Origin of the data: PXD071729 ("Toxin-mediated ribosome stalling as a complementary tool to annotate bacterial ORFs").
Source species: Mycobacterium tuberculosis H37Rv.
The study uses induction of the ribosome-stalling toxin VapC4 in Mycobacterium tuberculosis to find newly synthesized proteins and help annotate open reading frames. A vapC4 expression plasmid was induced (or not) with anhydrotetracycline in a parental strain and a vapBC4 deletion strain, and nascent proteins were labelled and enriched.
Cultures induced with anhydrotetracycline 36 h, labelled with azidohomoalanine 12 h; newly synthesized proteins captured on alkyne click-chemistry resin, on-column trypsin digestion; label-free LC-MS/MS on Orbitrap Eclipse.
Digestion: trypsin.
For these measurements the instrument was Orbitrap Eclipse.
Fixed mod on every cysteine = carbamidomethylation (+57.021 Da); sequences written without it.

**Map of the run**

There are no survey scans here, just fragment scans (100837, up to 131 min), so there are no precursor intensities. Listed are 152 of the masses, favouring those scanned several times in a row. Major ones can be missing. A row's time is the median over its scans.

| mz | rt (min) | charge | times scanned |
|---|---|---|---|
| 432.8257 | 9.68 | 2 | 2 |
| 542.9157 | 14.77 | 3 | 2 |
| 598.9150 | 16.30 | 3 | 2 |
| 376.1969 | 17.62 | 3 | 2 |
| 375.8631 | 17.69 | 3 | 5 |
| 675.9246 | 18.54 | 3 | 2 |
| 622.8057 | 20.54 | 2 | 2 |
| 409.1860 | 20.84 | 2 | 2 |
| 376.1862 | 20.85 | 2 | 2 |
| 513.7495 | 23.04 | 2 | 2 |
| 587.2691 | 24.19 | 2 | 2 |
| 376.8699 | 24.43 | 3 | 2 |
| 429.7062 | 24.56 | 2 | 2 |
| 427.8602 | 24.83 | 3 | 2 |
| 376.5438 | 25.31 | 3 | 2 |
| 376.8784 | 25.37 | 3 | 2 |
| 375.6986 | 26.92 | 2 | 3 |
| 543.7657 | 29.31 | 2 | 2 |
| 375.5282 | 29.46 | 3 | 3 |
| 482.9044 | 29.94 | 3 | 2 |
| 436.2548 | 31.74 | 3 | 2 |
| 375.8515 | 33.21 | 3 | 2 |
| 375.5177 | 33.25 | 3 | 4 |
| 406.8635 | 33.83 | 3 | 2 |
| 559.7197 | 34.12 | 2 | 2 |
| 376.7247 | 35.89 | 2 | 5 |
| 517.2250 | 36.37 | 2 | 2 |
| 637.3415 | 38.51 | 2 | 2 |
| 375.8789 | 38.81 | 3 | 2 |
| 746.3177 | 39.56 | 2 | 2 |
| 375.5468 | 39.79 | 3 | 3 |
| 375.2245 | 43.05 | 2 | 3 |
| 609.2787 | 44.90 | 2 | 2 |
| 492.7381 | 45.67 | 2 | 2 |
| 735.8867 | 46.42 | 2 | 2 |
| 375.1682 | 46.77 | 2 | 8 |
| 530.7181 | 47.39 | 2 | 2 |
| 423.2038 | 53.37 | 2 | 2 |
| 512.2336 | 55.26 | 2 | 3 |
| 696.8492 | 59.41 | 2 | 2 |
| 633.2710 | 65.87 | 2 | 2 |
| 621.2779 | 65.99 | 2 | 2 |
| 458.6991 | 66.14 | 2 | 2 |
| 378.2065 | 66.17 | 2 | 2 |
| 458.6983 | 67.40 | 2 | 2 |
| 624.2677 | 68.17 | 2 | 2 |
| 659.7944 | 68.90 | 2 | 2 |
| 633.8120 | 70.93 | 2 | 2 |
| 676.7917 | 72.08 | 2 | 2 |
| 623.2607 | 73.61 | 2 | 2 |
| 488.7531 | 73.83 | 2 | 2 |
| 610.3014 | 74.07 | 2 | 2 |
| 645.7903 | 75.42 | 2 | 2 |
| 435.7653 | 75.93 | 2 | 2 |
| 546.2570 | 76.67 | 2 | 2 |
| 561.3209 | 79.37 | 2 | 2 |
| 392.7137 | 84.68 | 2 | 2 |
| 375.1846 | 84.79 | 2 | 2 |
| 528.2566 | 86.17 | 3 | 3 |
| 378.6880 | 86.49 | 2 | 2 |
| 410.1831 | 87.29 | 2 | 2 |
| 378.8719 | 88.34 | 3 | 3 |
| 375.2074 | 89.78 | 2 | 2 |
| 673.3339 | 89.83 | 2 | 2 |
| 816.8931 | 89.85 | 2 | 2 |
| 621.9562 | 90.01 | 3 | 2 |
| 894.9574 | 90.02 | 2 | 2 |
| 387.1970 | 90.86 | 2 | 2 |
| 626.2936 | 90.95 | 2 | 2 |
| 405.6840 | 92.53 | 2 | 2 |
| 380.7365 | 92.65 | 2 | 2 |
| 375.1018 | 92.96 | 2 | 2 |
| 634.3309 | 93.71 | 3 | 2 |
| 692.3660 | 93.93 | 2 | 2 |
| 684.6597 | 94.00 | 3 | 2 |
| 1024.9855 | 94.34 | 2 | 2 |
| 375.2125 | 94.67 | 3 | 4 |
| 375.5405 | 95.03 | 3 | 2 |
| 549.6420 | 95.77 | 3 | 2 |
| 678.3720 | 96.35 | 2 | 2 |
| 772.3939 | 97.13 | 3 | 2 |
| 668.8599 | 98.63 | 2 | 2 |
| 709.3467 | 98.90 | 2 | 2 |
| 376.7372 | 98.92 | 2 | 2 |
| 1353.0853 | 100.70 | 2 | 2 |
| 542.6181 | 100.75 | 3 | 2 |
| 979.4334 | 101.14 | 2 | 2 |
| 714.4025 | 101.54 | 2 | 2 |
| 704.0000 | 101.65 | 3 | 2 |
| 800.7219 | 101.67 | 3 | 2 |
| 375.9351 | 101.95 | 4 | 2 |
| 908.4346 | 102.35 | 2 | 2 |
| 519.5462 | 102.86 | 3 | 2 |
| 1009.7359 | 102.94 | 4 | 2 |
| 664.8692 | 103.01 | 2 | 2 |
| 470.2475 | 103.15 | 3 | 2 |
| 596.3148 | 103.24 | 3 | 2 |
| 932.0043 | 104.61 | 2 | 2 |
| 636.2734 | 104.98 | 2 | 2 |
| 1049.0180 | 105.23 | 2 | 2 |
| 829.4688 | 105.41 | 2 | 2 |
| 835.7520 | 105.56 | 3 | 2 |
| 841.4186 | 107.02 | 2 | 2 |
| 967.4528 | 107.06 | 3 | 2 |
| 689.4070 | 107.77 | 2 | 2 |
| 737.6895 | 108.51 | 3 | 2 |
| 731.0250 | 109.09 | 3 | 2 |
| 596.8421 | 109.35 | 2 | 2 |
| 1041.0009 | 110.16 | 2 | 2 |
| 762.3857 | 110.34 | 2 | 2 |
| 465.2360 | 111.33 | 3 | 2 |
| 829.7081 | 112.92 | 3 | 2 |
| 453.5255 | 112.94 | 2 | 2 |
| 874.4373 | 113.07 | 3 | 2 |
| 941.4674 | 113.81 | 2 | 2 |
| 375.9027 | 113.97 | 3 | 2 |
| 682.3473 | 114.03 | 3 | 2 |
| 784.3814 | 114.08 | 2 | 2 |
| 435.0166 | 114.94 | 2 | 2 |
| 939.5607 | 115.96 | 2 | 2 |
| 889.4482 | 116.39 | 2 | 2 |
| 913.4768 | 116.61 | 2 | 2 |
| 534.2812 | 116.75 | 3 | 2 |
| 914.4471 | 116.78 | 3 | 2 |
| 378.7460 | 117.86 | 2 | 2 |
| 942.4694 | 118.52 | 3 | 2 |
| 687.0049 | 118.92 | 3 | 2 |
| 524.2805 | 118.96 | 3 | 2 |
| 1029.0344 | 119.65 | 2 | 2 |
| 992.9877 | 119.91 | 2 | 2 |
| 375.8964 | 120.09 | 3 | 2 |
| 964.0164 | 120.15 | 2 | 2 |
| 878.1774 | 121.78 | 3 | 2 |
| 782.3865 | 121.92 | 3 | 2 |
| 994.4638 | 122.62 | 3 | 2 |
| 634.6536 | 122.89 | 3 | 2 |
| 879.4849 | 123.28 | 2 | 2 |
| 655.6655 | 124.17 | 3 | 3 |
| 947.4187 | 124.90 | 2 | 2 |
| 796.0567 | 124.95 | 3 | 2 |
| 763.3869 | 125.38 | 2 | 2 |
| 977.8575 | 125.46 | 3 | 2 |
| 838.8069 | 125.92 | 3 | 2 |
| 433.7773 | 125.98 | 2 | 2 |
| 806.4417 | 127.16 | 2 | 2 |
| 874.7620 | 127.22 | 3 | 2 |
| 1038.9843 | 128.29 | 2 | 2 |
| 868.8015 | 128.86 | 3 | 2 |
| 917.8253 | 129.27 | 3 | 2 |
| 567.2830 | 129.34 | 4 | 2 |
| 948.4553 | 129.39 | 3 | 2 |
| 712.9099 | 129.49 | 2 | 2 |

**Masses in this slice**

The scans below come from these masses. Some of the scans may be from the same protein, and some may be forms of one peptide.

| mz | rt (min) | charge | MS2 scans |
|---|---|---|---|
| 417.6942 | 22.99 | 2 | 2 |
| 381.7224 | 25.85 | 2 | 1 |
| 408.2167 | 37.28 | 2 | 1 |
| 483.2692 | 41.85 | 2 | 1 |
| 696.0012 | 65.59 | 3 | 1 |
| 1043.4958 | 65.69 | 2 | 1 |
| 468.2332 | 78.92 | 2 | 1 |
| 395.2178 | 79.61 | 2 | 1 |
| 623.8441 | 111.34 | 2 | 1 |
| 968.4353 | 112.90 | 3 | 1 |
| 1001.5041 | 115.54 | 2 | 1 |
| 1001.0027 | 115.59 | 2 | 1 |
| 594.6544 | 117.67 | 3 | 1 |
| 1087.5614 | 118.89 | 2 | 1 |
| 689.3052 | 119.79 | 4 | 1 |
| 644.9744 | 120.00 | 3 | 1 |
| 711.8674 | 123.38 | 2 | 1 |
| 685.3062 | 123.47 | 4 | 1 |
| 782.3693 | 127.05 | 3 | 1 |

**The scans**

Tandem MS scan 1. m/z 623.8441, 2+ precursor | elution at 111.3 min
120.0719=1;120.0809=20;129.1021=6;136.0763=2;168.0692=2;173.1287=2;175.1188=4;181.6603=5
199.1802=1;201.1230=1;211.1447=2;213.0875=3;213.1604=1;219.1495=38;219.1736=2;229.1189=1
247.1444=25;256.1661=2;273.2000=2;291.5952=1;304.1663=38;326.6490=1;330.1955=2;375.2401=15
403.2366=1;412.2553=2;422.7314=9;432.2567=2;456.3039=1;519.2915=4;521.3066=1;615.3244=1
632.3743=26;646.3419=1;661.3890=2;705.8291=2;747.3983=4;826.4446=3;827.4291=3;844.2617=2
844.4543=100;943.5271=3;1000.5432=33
Top candidate: FVGVPDLSSLGR (secure)
Protein: Phosphoribosylglycinamide formyltransferase (purT, A0A654TLG8)
Assignments: 175.1188 -> y1+, 432.2567 -> y4+, 519.2915 -> y5+, 632.3743 -> y6+, 747.3983 -> y7+, 844.4543 -> y8+, 422.7314 -> y8++, 943.5271 -> y9+, 1000.5432 -> y10+, 247.1444 -> b2+, 304.1663 -> b3+, 403.2366 -> b4+, 826.4446 -> y8-H2O+, 827.4291 -> y8-NH3+, 219.1495 -> a2+, 375.2401 -> a4+, 173.1287 -> internal LS-CO, 201.1230 -> internal LS, 213.0875 -> internal PD, 229.1189 -> internal DL, 256.1661 -> internal VGV, 120.0809 -> imm. F

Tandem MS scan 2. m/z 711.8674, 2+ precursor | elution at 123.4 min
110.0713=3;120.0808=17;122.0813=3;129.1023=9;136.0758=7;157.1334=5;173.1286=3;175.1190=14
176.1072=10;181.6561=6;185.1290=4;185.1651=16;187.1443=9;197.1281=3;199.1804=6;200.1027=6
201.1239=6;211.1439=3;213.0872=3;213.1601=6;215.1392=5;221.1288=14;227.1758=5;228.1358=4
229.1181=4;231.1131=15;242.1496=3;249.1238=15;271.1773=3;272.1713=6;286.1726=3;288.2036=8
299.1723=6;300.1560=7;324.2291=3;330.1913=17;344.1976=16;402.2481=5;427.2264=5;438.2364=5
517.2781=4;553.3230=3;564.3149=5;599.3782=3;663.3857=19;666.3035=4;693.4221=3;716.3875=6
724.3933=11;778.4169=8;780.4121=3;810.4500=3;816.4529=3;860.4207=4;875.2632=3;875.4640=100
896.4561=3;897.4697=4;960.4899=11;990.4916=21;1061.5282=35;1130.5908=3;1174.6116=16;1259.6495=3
Top candidate: FTIADPDVFEIR (secure)
Protein: Possible molybdopterin biosynthesis protein MoeW (moeW, P95234)
Assignments: 175.1190 -> y1+, 288.2036 -> y2+, 564.3149 -> y4+, 663.3857 -> y5+, 778.4169 -> y6+, 875.4640 -> y7+, 438.2364 -> y7++, 990.4916 -> y8+, 1061.5282 -> y9+, 1174.6116 -> y10+, 249.1238 -> b2+, 271.1773 -> y2-NH3+, 231.1131 -> b2-H2O+, 344.1976 -> b3-H2O+, 221.1288 -> a2+, 157.1334 -> internal IA-CO, 185.1290 -> internal IA, 187.1443 -> internal TI-CO, 197.1281 -> internal TI-H2O, 213.0872 -> internal DP, 215.1392 -> internal TI, 300.1560 -> internal IAD, 120.0808 -> imm. F

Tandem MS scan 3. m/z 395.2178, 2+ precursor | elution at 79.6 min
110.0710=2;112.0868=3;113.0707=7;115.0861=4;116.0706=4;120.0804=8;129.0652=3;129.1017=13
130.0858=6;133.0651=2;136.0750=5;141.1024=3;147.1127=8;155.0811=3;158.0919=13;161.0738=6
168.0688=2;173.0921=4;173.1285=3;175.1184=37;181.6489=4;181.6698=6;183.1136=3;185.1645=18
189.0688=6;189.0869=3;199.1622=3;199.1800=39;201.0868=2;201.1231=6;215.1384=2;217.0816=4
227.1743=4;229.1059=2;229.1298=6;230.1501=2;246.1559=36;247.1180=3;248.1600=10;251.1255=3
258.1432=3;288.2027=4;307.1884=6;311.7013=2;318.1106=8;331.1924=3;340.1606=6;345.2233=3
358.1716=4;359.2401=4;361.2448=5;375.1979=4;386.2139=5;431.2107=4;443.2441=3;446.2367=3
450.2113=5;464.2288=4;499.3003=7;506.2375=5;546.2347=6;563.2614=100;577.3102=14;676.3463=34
Top candidate: IIGMEAR (secure)
Protein: Tryptophan synthase beta chain (trpB, P9WFX9)
Assignments: 175.1184 -> y1+, 246.1559 -> y2+, 375.1979 -> y3+, 506.2375 -> y4+, 563.2614 -> y5+, 676.3463 -> y6+, 227.1743 -> b2+, 158.0919 -> y1-NH3+, 229.1298 -> y2-NH3+, 358.1716 -> y3-NH3+, 546.2347 -> y5-NH3+, 199.1800 -> a2+, 386.2139 -> precursor-H2O++, 161.0738 -> internal GM-CO, 173.0921 -> internal EA-CO, 189.0688 -> internal GM, 201.0868 -> internal EA, 318.1106 -> internal GME, 112.0868 -> imm. R-NH3

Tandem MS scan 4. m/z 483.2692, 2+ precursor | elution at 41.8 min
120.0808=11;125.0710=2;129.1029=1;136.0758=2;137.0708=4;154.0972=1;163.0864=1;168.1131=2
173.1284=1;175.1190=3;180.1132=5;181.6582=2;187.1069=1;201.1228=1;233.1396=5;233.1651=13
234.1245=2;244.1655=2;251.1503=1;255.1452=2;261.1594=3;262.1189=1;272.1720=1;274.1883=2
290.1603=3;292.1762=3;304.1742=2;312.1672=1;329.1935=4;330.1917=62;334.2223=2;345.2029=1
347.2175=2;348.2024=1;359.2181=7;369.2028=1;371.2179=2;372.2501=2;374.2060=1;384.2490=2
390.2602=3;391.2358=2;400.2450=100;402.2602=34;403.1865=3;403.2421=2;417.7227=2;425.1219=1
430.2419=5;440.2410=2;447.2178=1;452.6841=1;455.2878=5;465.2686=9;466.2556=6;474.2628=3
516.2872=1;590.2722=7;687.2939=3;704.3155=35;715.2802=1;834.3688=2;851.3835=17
Top candidate: VTLHWGPR (probable)
Protein: Conserved protein (Rv1215c, O05316)
Assignments: 175.1190 -> y1+, 272.1720 -> y2+, 329.1935 -> y3+, 201.1228 -> b2+, 255.1452 -> y2-NH3+, 312.1672 -> y3-NH3+, 173.1284 -> a2+, 474.2628 -> precursor-H2O++
Looks chimeric with: IFNCTGPR/2 at m/z 482.74, with 261.1594 -> b2+, 430.2419 -> y4+, 590.2722 -> y5+, 704.3155 -> y6+, 851.3835 -> y7+

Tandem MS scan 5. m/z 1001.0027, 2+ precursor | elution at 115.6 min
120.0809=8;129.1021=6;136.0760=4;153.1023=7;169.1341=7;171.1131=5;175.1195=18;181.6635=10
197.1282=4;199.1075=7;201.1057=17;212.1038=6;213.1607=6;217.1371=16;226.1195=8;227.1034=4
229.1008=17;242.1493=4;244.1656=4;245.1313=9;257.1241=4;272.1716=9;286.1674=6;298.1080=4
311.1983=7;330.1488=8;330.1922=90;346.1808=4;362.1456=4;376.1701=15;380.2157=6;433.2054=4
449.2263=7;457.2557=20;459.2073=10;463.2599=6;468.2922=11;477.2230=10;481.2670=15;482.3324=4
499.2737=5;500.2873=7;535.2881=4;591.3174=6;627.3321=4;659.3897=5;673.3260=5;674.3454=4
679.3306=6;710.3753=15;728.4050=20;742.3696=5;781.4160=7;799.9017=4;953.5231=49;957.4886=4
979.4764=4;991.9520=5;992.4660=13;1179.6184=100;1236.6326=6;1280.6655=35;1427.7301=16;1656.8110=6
Top candidate: IMTPMFTPEPQPYPVPR (secure)
Protein: Uncharacterized protein Rv1360 (Rv1360, P9WM03)
Assignments: 175.1195 -> y1+, 272.1716 -> y2+, 468.2922 -> y4+, 728.4050 -> y6+, 953.5231 -> y8+, 1179.6184 -> y10+, 1280.6655 -> y11+, 1427.7301 -> y12+, 245.1313 -> b2+, 346.1808 -> b3+, 217.1371 -> a2+, 169.1341 -> internal PV-CO, 171.1131 -> internal TP-CO, 197.1282 -> internal PV, 199.1075 -> internal TP, 201.1057 -> internal PM-CO, 226.1195 -> internal PQ, 227.1034 -> internal PE, 229.1008 -> internal PM, 330.1488 -> internal MTP, 376.1701 -> internal PMF, 120.0809 -> imm. F, 136.0760 -> imm. Y

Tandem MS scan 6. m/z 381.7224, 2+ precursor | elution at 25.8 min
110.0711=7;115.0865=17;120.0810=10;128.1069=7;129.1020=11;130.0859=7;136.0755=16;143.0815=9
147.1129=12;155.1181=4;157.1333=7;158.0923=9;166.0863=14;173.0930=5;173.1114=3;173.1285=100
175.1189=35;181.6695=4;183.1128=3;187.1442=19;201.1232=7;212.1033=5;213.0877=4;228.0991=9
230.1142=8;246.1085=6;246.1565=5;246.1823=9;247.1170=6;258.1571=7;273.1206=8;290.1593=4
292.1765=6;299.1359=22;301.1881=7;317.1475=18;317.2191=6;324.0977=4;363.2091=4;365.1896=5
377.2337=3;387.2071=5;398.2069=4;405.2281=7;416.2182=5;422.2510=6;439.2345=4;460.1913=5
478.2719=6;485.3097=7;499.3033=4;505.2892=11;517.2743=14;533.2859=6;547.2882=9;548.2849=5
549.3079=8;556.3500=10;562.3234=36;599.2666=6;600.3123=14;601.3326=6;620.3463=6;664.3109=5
Top candidate: SISGTAVK (probable)
Protein: Possible lipoprotein LprC (lprC, O86337)
Assignments: 147.1129 -> y1+, 246.1823 -> y2+, 317.2191 -> y3+, 562.3234 -> y6+, 201.1232 -> b2+, 129.1020 -> y1-H2O+, 130.0859 -> y1-NH3+, 183.1128 -> b2-H2O+, 173.1285 -> a2+, 212.1033 -> internal GTA-H2O, 228.0991 -> internal SGT-H2O, 230.1142 -> internal GTA, 246.1085 -> internal SGT, 317.1475 -> internal SGTA

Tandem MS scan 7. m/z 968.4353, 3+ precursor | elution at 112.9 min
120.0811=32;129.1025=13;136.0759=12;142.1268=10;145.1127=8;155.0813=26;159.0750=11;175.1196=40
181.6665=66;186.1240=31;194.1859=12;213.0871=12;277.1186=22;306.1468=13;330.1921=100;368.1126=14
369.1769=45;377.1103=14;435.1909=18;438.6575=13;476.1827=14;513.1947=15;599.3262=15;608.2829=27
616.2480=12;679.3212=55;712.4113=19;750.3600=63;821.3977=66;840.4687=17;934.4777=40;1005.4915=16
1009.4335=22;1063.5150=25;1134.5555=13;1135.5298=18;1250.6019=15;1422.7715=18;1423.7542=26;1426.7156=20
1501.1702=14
Top candidate: SAFEVSCEVMVATGADDAELAAACTATR (probable)
Protein: Uncharacterized protein Rv1360 (Rv1360, P9WM03)
Assignments: 175.1196 -> y1+, 608.2829 -> y5+, 679.3212 -> y6+, 750.3600 -> y7+, 821.3977 -> y8+, 934.4777 -> y9+, 1063.5150 -> y10+, 1134.5555 -> y11+, 159.0750 -> b2+, 306.1468 -> b3+, 435.1909 -> b4+, 1009.4335 -> b9+, 277.1186 -> internal FE, 476.1827 -> internal EVSC, 120.0811 -> imm. F

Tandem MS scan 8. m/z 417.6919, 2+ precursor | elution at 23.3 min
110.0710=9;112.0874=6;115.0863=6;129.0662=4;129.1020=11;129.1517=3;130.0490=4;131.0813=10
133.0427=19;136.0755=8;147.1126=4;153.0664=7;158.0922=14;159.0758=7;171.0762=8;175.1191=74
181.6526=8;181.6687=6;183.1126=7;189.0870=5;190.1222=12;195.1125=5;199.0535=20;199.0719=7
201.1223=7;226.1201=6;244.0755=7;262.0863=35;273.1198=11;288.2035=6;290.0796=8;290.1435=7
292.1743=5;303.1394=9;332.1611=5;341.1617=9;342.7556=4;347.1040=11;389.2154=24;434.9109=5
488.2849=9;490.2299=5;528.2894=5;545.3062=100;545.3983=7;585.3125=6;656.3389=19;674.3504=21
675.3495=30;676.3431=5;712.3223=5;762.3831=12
Top candidate: CEGVVDR (secure)
Protein: Uncharacterized protein Rv1360 (Rv1360, P9WM03)
Assignments: 175.1191 -> y1+, 290.1435 -> y2+, 389.2154 -> y3+, 488.2849 -> y4+, 545.3062 -> y5+, 674.3504 -> y6+, 290.0796 -> b2+, 347.1040 -> b3+, 158.0922 -> y1-NH3+, 273.1198 -> y2-NH3+, 656.3389 -> y6-H2O+, 133.0427 -> a1+, 262.0863 -> a2+, 112.0874 -> imm. R-NH3

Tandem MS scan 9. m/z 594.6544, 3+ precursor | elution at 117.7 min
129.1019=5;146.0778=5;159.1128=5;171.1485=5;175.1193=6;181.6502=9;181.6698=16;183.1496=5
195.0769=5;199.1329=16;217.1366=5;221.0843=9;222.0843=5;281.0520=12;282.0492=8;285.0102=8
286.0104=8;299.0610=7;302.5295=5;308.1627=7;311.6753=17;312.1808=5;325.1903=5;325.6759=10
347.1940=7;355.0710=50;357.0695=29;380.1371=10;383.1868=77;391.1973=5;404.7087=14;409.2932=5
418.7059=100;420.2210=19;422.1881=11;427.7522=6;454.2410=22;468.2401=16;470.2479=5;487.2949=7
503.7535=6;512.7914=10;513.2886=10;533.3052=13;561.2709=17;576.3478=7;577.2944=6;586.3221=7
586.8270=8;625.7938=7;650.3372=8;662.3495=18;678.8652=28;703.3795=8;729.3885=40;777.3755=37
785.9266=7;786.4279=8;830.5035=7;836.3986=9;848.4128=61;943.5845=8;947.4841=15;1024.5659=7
Top candidate: NPLTGQFPAAYPRPPR (probable)
Protein: Conserved protein (Rv1215c, O05316)
Assignments: 175.1193 -> y1+, 1024.5659 -> y9+, 512.7914 -> y9++, 586.3221 -> y10++, 678.8652 -> y12++, 729.3885 -> y13++, 785.9266 -> y14++, 325.1903 -> b3+, 195.0769 -> b2-NH3+, 308.1627 -> b3-NH3+, 513.2886 -> y9++ isotope, 586.8270 -> y10++ isotope, 786.4279 -> y14++ isotope
Looks chimeric with: ALRDGHDAVADEIASSR/3 at m/z 594.96, with 420.2210 -> y4+, 533.3052 -> y5+, 650.3372 -> b6+, 662.3495 -> y6+, 777.3755 -> y7+, 836.3986 -> b8+, 848.4128 -> y8+, 947.4841 -> y9+

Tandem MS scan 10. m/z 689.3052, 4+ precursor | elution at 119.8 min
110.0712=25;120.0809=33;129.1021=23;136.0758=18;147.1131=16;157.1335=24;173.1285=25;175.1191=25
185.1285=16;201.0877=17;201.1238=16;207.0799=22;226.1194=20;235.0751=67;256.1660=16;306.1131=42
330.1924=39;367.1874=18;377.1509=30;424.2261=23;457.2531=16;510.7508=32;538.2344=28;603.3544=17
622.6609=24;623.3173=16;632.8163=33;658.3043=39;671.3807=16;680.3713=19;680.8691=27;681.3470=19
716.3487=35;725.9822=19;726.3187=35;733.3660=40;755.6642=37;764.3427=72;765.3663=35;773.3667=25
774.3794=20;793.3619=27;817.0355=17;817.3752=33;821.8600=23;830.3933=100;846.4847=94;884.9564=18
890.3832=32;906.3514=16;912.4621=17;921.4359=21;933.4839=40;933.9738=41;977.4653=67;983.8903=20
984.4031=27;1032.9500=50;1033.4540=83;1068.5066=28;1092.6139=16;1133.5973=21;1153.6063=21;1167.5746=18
Top candidate: M(ox)SAAIAEPTSHDPDSGGHFGGPSGWGGR (secure)
Protein: Tryptophan synthase beta chain (trpB, P9WFX9)
Assignments: 175.1191 -> y1+, 716.3487 -> y7+, 773.3667 -> y8+, 830.3933 -> y9+, 977.4653 -> y10+, 658.3043 -> y14++, 764.3427 -> y16++, 821.8600 -> y17++, 890.3832 -> y18++, 1032.9500 -> y21++, 755.6642 -> y23+++, 793.3619 -> y24+++, 817.0355 -> y25+++, 235.0751 -> b2+, 306.1131 -> b3+, 377.1509 -> b4+, 207.0799 -> a2+, 157.1335 -> internal AI-CO, 185.1285 -> internal AI, 201.0877 -> internal AE, 256.1660 -> internal AAI, 110.0712 -> imm. H, 120.0809 -> imm. F, 817.3752 -> y25+++ isotope, 1033.4540 -> y21++ isotope

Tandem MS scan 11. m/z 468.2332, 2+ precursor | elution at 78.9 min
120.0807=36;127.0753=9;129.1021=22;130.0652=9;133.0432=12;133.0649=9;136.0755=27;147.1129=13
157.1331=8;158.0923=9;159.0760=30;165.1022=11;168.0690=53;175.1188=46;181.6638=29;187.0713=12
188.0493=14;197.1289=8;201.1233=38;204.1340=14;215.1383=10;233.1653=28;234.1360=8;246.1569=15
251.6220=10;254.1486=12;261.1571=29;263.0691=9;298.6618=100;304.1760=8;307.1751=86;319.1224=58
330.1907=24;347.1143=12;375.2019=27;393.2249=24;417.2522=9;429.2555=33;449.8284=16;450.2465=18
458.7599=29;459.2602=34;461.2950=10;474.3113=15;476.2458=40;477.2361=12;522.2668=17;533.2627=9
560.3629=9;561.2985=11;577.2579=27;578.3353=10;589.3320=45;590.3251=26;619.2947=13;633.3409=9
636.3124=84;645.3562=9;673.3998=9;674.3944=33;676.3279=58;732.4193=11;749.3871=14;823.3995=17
Top candidate: DAINEAFR (secure)
Protein: Tryptophan synthase beta chain (trpB, P9WFX9)
Assignments: 175.1188 -> y1+, 393.2249 -> y3+, 522.2668 -> y4+, 636.3124 -> y5+, 749.3871 -> y6+, 375.2019 -> y6++, 187.0713 -> b2+, 158.0923 -> y1-NH3+, 304.1760 -> y2-H2O+, 159.0760 -> a2+, 120.0807 -> imm. F

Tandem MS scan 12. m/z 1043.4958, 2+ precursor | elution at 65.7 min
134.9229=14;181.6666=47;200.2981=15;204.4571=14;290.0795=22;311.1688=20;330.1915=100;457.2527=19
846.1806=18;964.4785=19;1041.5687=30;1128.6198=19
Top candidate: CETGEPAAAASPVGGGANVATAK (uncertain)
Protein: DNA polymerase III subunit gamma/tau (dnaX, P9WNT9), if the peptide is right
Assignments: 1041.5687 -> y12+, 1128.6198 -> y13+, 290.0795 -> b2+, 311.1688 -> internal PAAA

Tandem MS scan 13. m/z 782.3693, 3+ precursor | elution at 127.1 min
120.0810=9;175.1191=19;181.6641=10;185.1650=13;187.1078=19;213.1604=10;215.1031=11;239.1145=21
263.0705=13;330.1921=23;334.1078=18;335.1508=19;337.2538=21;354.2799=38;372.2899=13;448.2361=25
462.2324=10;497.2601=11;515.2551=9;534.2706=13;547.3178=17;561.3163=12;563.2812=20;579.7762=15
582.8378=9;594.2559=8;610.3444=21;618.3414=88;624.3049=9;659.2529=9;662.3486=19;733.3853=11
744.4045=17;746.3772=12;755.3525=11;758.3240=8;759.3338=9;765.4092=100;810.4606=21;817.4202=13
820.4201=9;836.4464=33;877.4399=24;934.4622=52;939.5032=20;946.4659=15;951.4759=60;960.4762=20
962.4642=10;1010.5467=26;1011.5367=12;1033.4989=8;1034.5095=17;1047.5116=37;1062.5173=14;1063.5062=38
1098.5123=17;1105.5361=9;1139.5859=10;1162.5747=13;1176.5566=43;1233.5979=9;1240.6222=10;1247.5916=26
Top candidate: VDYRPITDSEAM(ox)DAFGLLCR (secure)
Protein: Tryptophan synthase beta chain (trpB, P9WFX9)
Assignments: 175.1191 -> y1+, 335.1508 -> y2+, 448.2361 -> y3+, 561.3163 -> y4+, 618.3414 -> y5+, 765.4092 -> y6+, 836.4464 -> y7+, 951.4759 -> y8+, 1098.5123 -> y9+, 215.1031 -> b2+, 534.2706 -> b4+, 744.4045 -> b6+, 960.4762 -> b8+, 1047.5116 -> b9+, 1176.5566 -> b10+, 1247.5916 -> b11+, 624.3049 -> b11++, 1034.5095 -> y9-CH4SO+, 515.2551 -> b9-H2O++, 579.7762 -> b10-H2O++, 187.1078 -> a2+, 263.0705 -> internal M(ox)D, 334.1078 -> internal AM(ox)D, 120.0810 -> imm. F
Looks chimeric with: VLGGIDVGSLVTAVEGGSAVTTGER/3 at m/z 782.09, with 213.1604 -> b2+, 462.2324 -> y4+, 563.2812 -> y5+, 662.3486 -> y6+, 733.3853 -> y7+, 820.4201 -> y8+, 877.4399 -> y9+, 934.4622 -> y10+, 1063.5062 -> y11+, 1162.5747 -> y12+

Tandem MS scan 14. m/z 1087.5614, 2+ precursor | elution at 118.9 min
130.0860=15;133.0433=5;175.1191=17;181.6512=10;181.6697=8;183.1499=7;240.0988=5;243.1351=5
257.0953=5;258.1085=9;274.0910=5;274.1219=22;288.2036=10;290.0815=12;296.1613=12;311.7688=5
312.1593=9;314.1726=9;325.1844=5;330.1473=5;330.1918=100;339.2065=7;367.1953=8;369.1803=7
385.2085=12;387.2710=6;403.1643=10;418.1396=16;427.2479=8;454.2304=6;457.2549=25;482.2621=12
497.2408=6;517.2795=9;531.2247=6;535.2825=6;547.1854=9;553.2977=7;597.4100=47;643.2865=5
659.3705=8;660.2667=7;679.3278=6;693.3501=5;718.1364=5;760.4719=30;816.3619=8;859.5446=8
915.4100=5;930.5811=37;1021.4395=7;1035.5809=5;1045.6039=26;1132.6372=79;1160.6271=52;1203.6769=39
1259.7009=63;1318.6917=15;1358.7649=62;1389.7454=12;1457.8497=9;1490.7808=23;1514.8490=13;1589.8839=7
Top candidate: ICEQEGVVVDDAVYPLVIR (secure)
Protein: DNA polymerase III subunit gamma/tau (dnaX, P9WNT9)
Assignments: 175.1191 -> y1+, 288.2036 -> y2+, 387.2710 -> y3+, 597.4100 -> y5+, 760.4719 -> y6+, 859.5446 -> y7+, 930.5811 -> y8+, 1045.6039 -> y9+, 1160.6271 -> y10+, 1259.7009 -> y11+, 1358.7649 -> y12+, 1457.8497 -> y13+, 1514.8490 -> y14+, 274.1219 -> b2+, 403.1643 -> b3+, 531.2247 -> b4+, 660.2667 -> b5+, 816.3619 -> b7+, 240.0988 -> internal EQ-H2O, 258.1085 -> internal EQ, 290.0815 -> internal CE, 314.1726 -> internal VVD, 385.2085 -> internal EGVV, 418.1396 -> internal CEQ, 547.1854 -> internal CEQE, 133.0433 -> imm. C(cam)

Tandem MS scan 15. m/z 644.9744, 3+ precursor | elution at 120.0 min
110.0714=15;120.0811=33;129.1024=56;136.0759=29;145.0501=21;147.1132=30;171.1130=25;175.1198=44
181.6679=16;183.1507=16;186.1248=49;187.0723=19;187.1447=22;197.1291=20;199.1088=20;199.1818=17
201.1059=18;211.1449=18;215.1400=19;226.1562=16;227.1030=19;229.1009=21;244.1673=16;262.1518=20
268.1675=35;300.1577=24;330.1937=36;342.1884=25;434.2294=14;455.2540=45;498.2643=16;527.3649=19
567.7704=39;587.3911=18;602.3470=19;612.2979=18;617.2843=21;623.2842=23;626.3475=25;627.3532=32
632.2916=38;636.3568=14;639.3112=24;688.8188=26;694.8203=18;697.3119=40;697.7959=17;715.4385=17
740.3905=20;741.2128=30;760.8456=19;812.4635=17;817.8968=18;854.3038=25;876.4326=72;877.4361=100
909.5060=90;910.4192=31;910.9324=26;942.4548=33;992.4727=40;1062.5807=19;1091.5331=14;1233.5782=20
Top candidate: VPMLVCGSFSDNNLHSR (probable)
Protein: Conserved protein (Rv1215c, O05316)
Assignments: 175.1198 -> y1+, 262.1518 -> y2+, 626.3475 -> y5+, 740.3905 -> y6+, 942.4548 -> y8+, 1233.5782 -> y11+, 617.2843 -> y11++, 697.3119 -> y12++, 197.1291 -> b2+, 639.3112 -> precursor-NH3+++, 110.0714 -> imm. H, 120.0811 -> imm. F

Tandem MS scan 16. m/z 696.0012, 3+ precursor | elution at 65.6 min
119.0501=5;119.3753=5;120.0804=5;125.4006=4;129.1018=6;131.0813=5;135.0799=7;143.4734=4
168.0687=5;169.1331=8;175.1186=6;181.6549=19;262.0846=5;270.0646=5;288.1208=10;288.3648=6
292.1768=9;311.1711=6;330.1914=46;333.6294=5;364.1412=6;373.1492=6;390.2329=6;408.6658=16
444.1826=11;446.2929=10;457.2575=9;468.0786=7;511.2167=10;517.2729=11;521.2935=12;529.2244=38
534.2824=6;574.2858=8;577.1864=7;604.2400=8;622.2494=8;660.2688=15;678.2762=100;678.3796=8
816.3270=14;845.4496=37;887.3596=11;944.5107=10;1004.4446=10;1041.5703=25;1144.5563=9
Top candidate: CETGEPAAAASPVGGGANVATAK (probable)
Protein: DNA polymerase III subunit gamma/tau (dnaX, P9WNT9)
Assignments: 390.2329 -> y4+, 845.4496 -> y10+, 944.5107 -> y11+, 1041.5703 -> y12+, 521.2935 -> y12++, 577.1864 -> b5+, 816.3270 -> b8+, 887.3596 -> b9+, 129.1018 -> y1-H2O+, 262.0846 -> a2+, 288.1208 -> internal ETG, 311.1711 -> internal PAAA

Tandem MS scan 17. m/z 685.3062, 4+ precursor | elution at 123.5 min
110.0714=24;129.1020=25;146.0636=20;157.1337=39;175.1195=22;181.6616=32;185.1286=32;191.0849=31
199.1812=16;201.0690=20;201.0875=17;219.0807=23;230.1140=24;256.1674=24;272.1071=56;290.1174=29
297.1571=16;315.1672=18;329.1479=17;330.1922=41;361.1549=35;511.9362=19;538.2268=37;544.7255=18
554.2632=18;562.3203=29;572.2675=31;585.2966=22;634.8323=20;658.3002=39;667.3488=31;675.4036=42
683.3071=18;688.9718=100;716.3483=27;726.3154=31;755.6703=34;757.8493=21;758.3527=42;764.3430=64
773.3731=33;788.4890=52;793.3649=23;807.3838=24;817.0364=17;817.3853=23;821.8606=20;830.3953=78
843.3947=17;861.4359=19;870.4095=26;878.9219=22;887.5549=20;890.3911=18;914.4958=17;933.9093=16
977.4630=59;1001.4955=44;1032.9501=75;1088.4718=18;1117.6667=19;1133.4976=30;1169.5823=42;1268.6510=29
Relative to scan 10, the neutral mass is about 16.00 Da lighter. Shared peaks include that scan's y14++, y16++, y17++, y18++, y21++, y23+++, y24+++ and y25+++. Shifted by that mass: that scan's b2+ to 219.0807, b3+ to 290.1174, b4+ to 361.1549.
Top candidate: MSAAIAEPTSHDPDSGGHFGGPSGWGGR (secure)
Protein: Tryptophan synthase beta chain (trpB, P9WFX9)
Assignments: 175.1195 -> y1+, 716.3483 -> y7+, 773.3731 -> y8+, 830.3953 -> y9+, 977.4630 -> y10+, 658.3002 -> y14++, 764.3430 -> y16++, 821.8606 -> y17++, 890.3911 -> y18++, 933.9093 -> y19++, 1032.9501 -> y21++, 688.9718 -> y21+++, 755.6703 -> y23+++, 793.3649 -> y24+++, 817.0364 -> y25+++, 219.0807 -> b2+, 290.1174 -> b3+, 361.1549 -> b4+, 1088.4718 -> y22-H2O++, 201.0690 -> b2-H2O+, 272.1071 -> b3-H2O+, 191.0849 -> a2+, 157.1337 -> internal AI-CO, 185.1286 -> internal AI, 201.0875 -> internal AE, 230.1140 -> internal SAA, 256.1674 -> internal AAI, 538.2268 -> internal PTSHD, 110.0714 -> imm. H

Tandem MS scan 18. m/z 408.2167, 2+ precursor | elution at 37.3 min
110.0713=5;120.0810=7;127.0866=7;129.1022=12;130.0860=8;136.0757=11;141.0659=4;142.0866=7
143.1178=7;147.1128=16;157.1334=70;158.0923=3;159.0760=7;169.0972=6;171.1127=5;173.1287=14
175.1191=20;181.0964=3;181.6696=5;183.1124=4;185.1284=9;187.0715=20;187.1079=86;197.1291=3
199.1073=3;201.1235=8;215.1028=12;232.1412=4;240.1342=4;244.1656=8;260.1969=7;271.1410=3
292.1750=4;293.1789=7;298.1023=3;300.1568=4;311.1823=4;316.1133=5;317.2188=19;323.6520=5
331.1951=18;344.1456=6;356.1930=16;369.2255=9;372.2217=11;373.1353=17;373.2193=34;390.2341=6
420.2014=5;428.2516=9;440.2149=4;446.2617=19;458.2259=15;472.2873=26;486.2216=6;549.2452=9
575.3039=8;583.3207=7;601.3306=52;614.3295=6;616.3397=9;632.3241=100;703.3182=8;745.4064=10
Top candidate: DVEVPTR (probable)
Protein: Conserved protein (Rv1215c, O05316)
Assignments: 175.1191 -> y1+, 373.2193 -> y3+, 472.2873 -> y4+, 601.3306 -> y5+, 215.1028 -> b2+, 344.1456 -> b3+, 158.0923 -> y1-NH3+, 356.1930 -> y3-NH3+, 583.3207 -> y5-H2O+, 187.1079 -> a2+
Looks chimeric with: ALGEEGIK/2 at m/z 408.73, with 147.1128 -> y1+, 185.1284 -> b2+, 260.1969 -> y2+, 317.2188 -> y3+, 446.2617 -> y4+, 575.3039 -> y5+, 632.3241 -> y6+, 745.4064 -> y7+

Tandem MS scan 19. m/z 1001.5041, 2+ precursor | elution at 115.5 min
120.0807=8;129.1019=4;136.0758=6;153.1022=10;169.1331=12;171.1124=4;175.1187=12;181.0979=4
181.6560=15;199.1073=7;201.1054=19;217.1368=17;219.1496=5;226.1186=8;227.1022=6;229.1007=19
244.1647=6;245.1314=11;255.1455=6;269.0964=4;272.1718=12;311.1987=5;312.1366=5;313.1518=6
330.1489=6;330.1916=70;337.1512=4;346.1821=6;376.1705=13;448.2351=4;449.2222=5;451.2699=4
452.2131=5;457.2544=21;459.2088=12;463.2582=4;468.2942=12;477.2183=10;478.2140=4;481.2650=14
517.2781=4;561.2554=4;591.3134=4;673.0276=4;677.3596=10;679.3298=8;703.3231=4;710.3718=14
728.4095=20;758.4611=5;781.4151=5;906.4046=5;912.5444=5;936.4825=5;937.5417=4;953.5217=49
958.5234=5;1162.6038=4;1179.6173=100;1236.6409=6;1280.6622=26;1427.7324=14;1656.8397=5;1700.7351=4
Top candidate: IMTPMFTPEPQPYPVPR at M+1 (secure)
Protein: Uncharacterized protein Rv1360 (Rv1360, P9WM03)
Assignments: 175.1187 -> y1+, 272.1718 -> y2+, 468.2942 -> y4+, 728.4095 -> y6+, 953.5217 -> y8+, 1179.6173 -> y10+, 1280.6622 -> y11+, 1427.7324 -> y12+, 245.1314 -> b2+, 346.1821 -> b3+, 255.1455 -> y2-NH3+, 451.2699 -> y4-NH3+, 217.1368 -> a2+, 171.1124 -> internal TP-CO, 181.0979 -> internal TP-H2O, 199.1073 -> internal TP, 201.1054 -> internal PM-CO, 226.1186 -> internal PQ, 227.1022 -> internal PE, 229.1007 -> internal PM, 312.1366 -> internal MTP-H2O, 330.1489 -> internal MTP, 376.1705 -> internal PMF, 452.2131 -> internal PEPQ, 477.2183 -> internal TPMF, 120.0807 -> imm. F, 136.0758 -> imm. Y

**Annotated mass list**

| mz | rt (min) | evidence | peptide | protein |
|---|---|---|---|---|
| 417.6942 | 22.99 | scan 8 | CEGVVDR | Rv1360 |
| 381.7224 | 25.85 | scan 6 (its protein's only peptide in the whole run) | SISGTAVK | lprC (rests on one peptide) |
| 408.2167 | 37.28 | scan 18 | DVEVPTR | Conserved protein (O05316) |
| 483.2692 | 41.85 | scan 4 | VTLHWGPR | Conserved protein (O05316) |
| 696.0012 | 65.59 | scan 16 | CETGEPAAAASPVGGGANVATAK | dnaX |
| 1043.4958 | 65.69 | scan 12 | CETGEPAAAASPVGGGANVATAK (uncertain) | dnaX, if the peptide is right |
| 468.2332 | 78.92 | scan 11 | DAINEAFR | trpB |
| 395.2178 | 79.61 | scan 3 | IIGMEAR | trpB |
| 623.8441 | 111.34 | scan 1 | FVGVPDLSSLGR | purT |
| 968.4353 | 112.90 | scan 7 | SAFEVSCEVMVATGADDAELAAACTATR | Rv1360 |
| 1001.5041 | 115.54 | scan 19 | IMTPMFTPEPQPYPVPR at M+1 | Rv1360 |
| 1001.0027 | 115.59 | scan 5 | IMTPMFTPEPQPYPVPR | Rv1360 |
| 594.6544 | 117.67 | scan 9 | NPLTGQFPAAYPRPPR | Conserved protein (O05316) |
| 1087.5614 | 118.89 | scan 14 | ICEQEGVVVDDAVYPLVIR | dnaX |
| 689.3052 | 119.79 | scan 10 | M(ox)SAAIAEPTSHDPDSGGHFGGPSGWGGR | trpB |
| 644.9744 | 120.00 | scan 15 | VPMLVCGSFSDNNLHSR | Conserved protein (O05316) |
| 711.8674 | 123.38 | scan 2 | FTIADPDVFEIR | moeW |
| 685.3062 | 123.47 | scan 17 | MSAAIAEPTSHDPDSGGHFGGPSGWGGR | trpB |
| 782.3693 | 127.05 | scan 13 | VDYRPITDSEAM(ox)DAFGLLCR | trpB |

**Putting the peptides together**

- Scans 3, 10, 11, 13 and 17: 4 peptides of Tryptophan synthase beta chain (trpB, P9WFX9). These scans cover residues 12-39, 193-200, 232-238 and 347-366 of its 421 residues.
- Scans 4, 9, 15 and 18: 4 peptides of Conserved protein (Rv1215c, O05316). These scans cover residues 48-54, 269-285, 524-539 and 542-549 of its 561 residues.
- Scans 5, 7, 8 and 19: 3 peptides of Uncharacterized protein Rv1360 (Rv1360, P9WM03). These scans cover residues 148-164, 216-243 and 312-318 of its 340 residues.
- Scans 14 and 16: 2 peptides of DNA polymerase III subunit gamma/tau (dnaX, P9WNT9). These scans cover residues 189-207 and 502-524 of its 578 residues. Scan 12 may belong here too.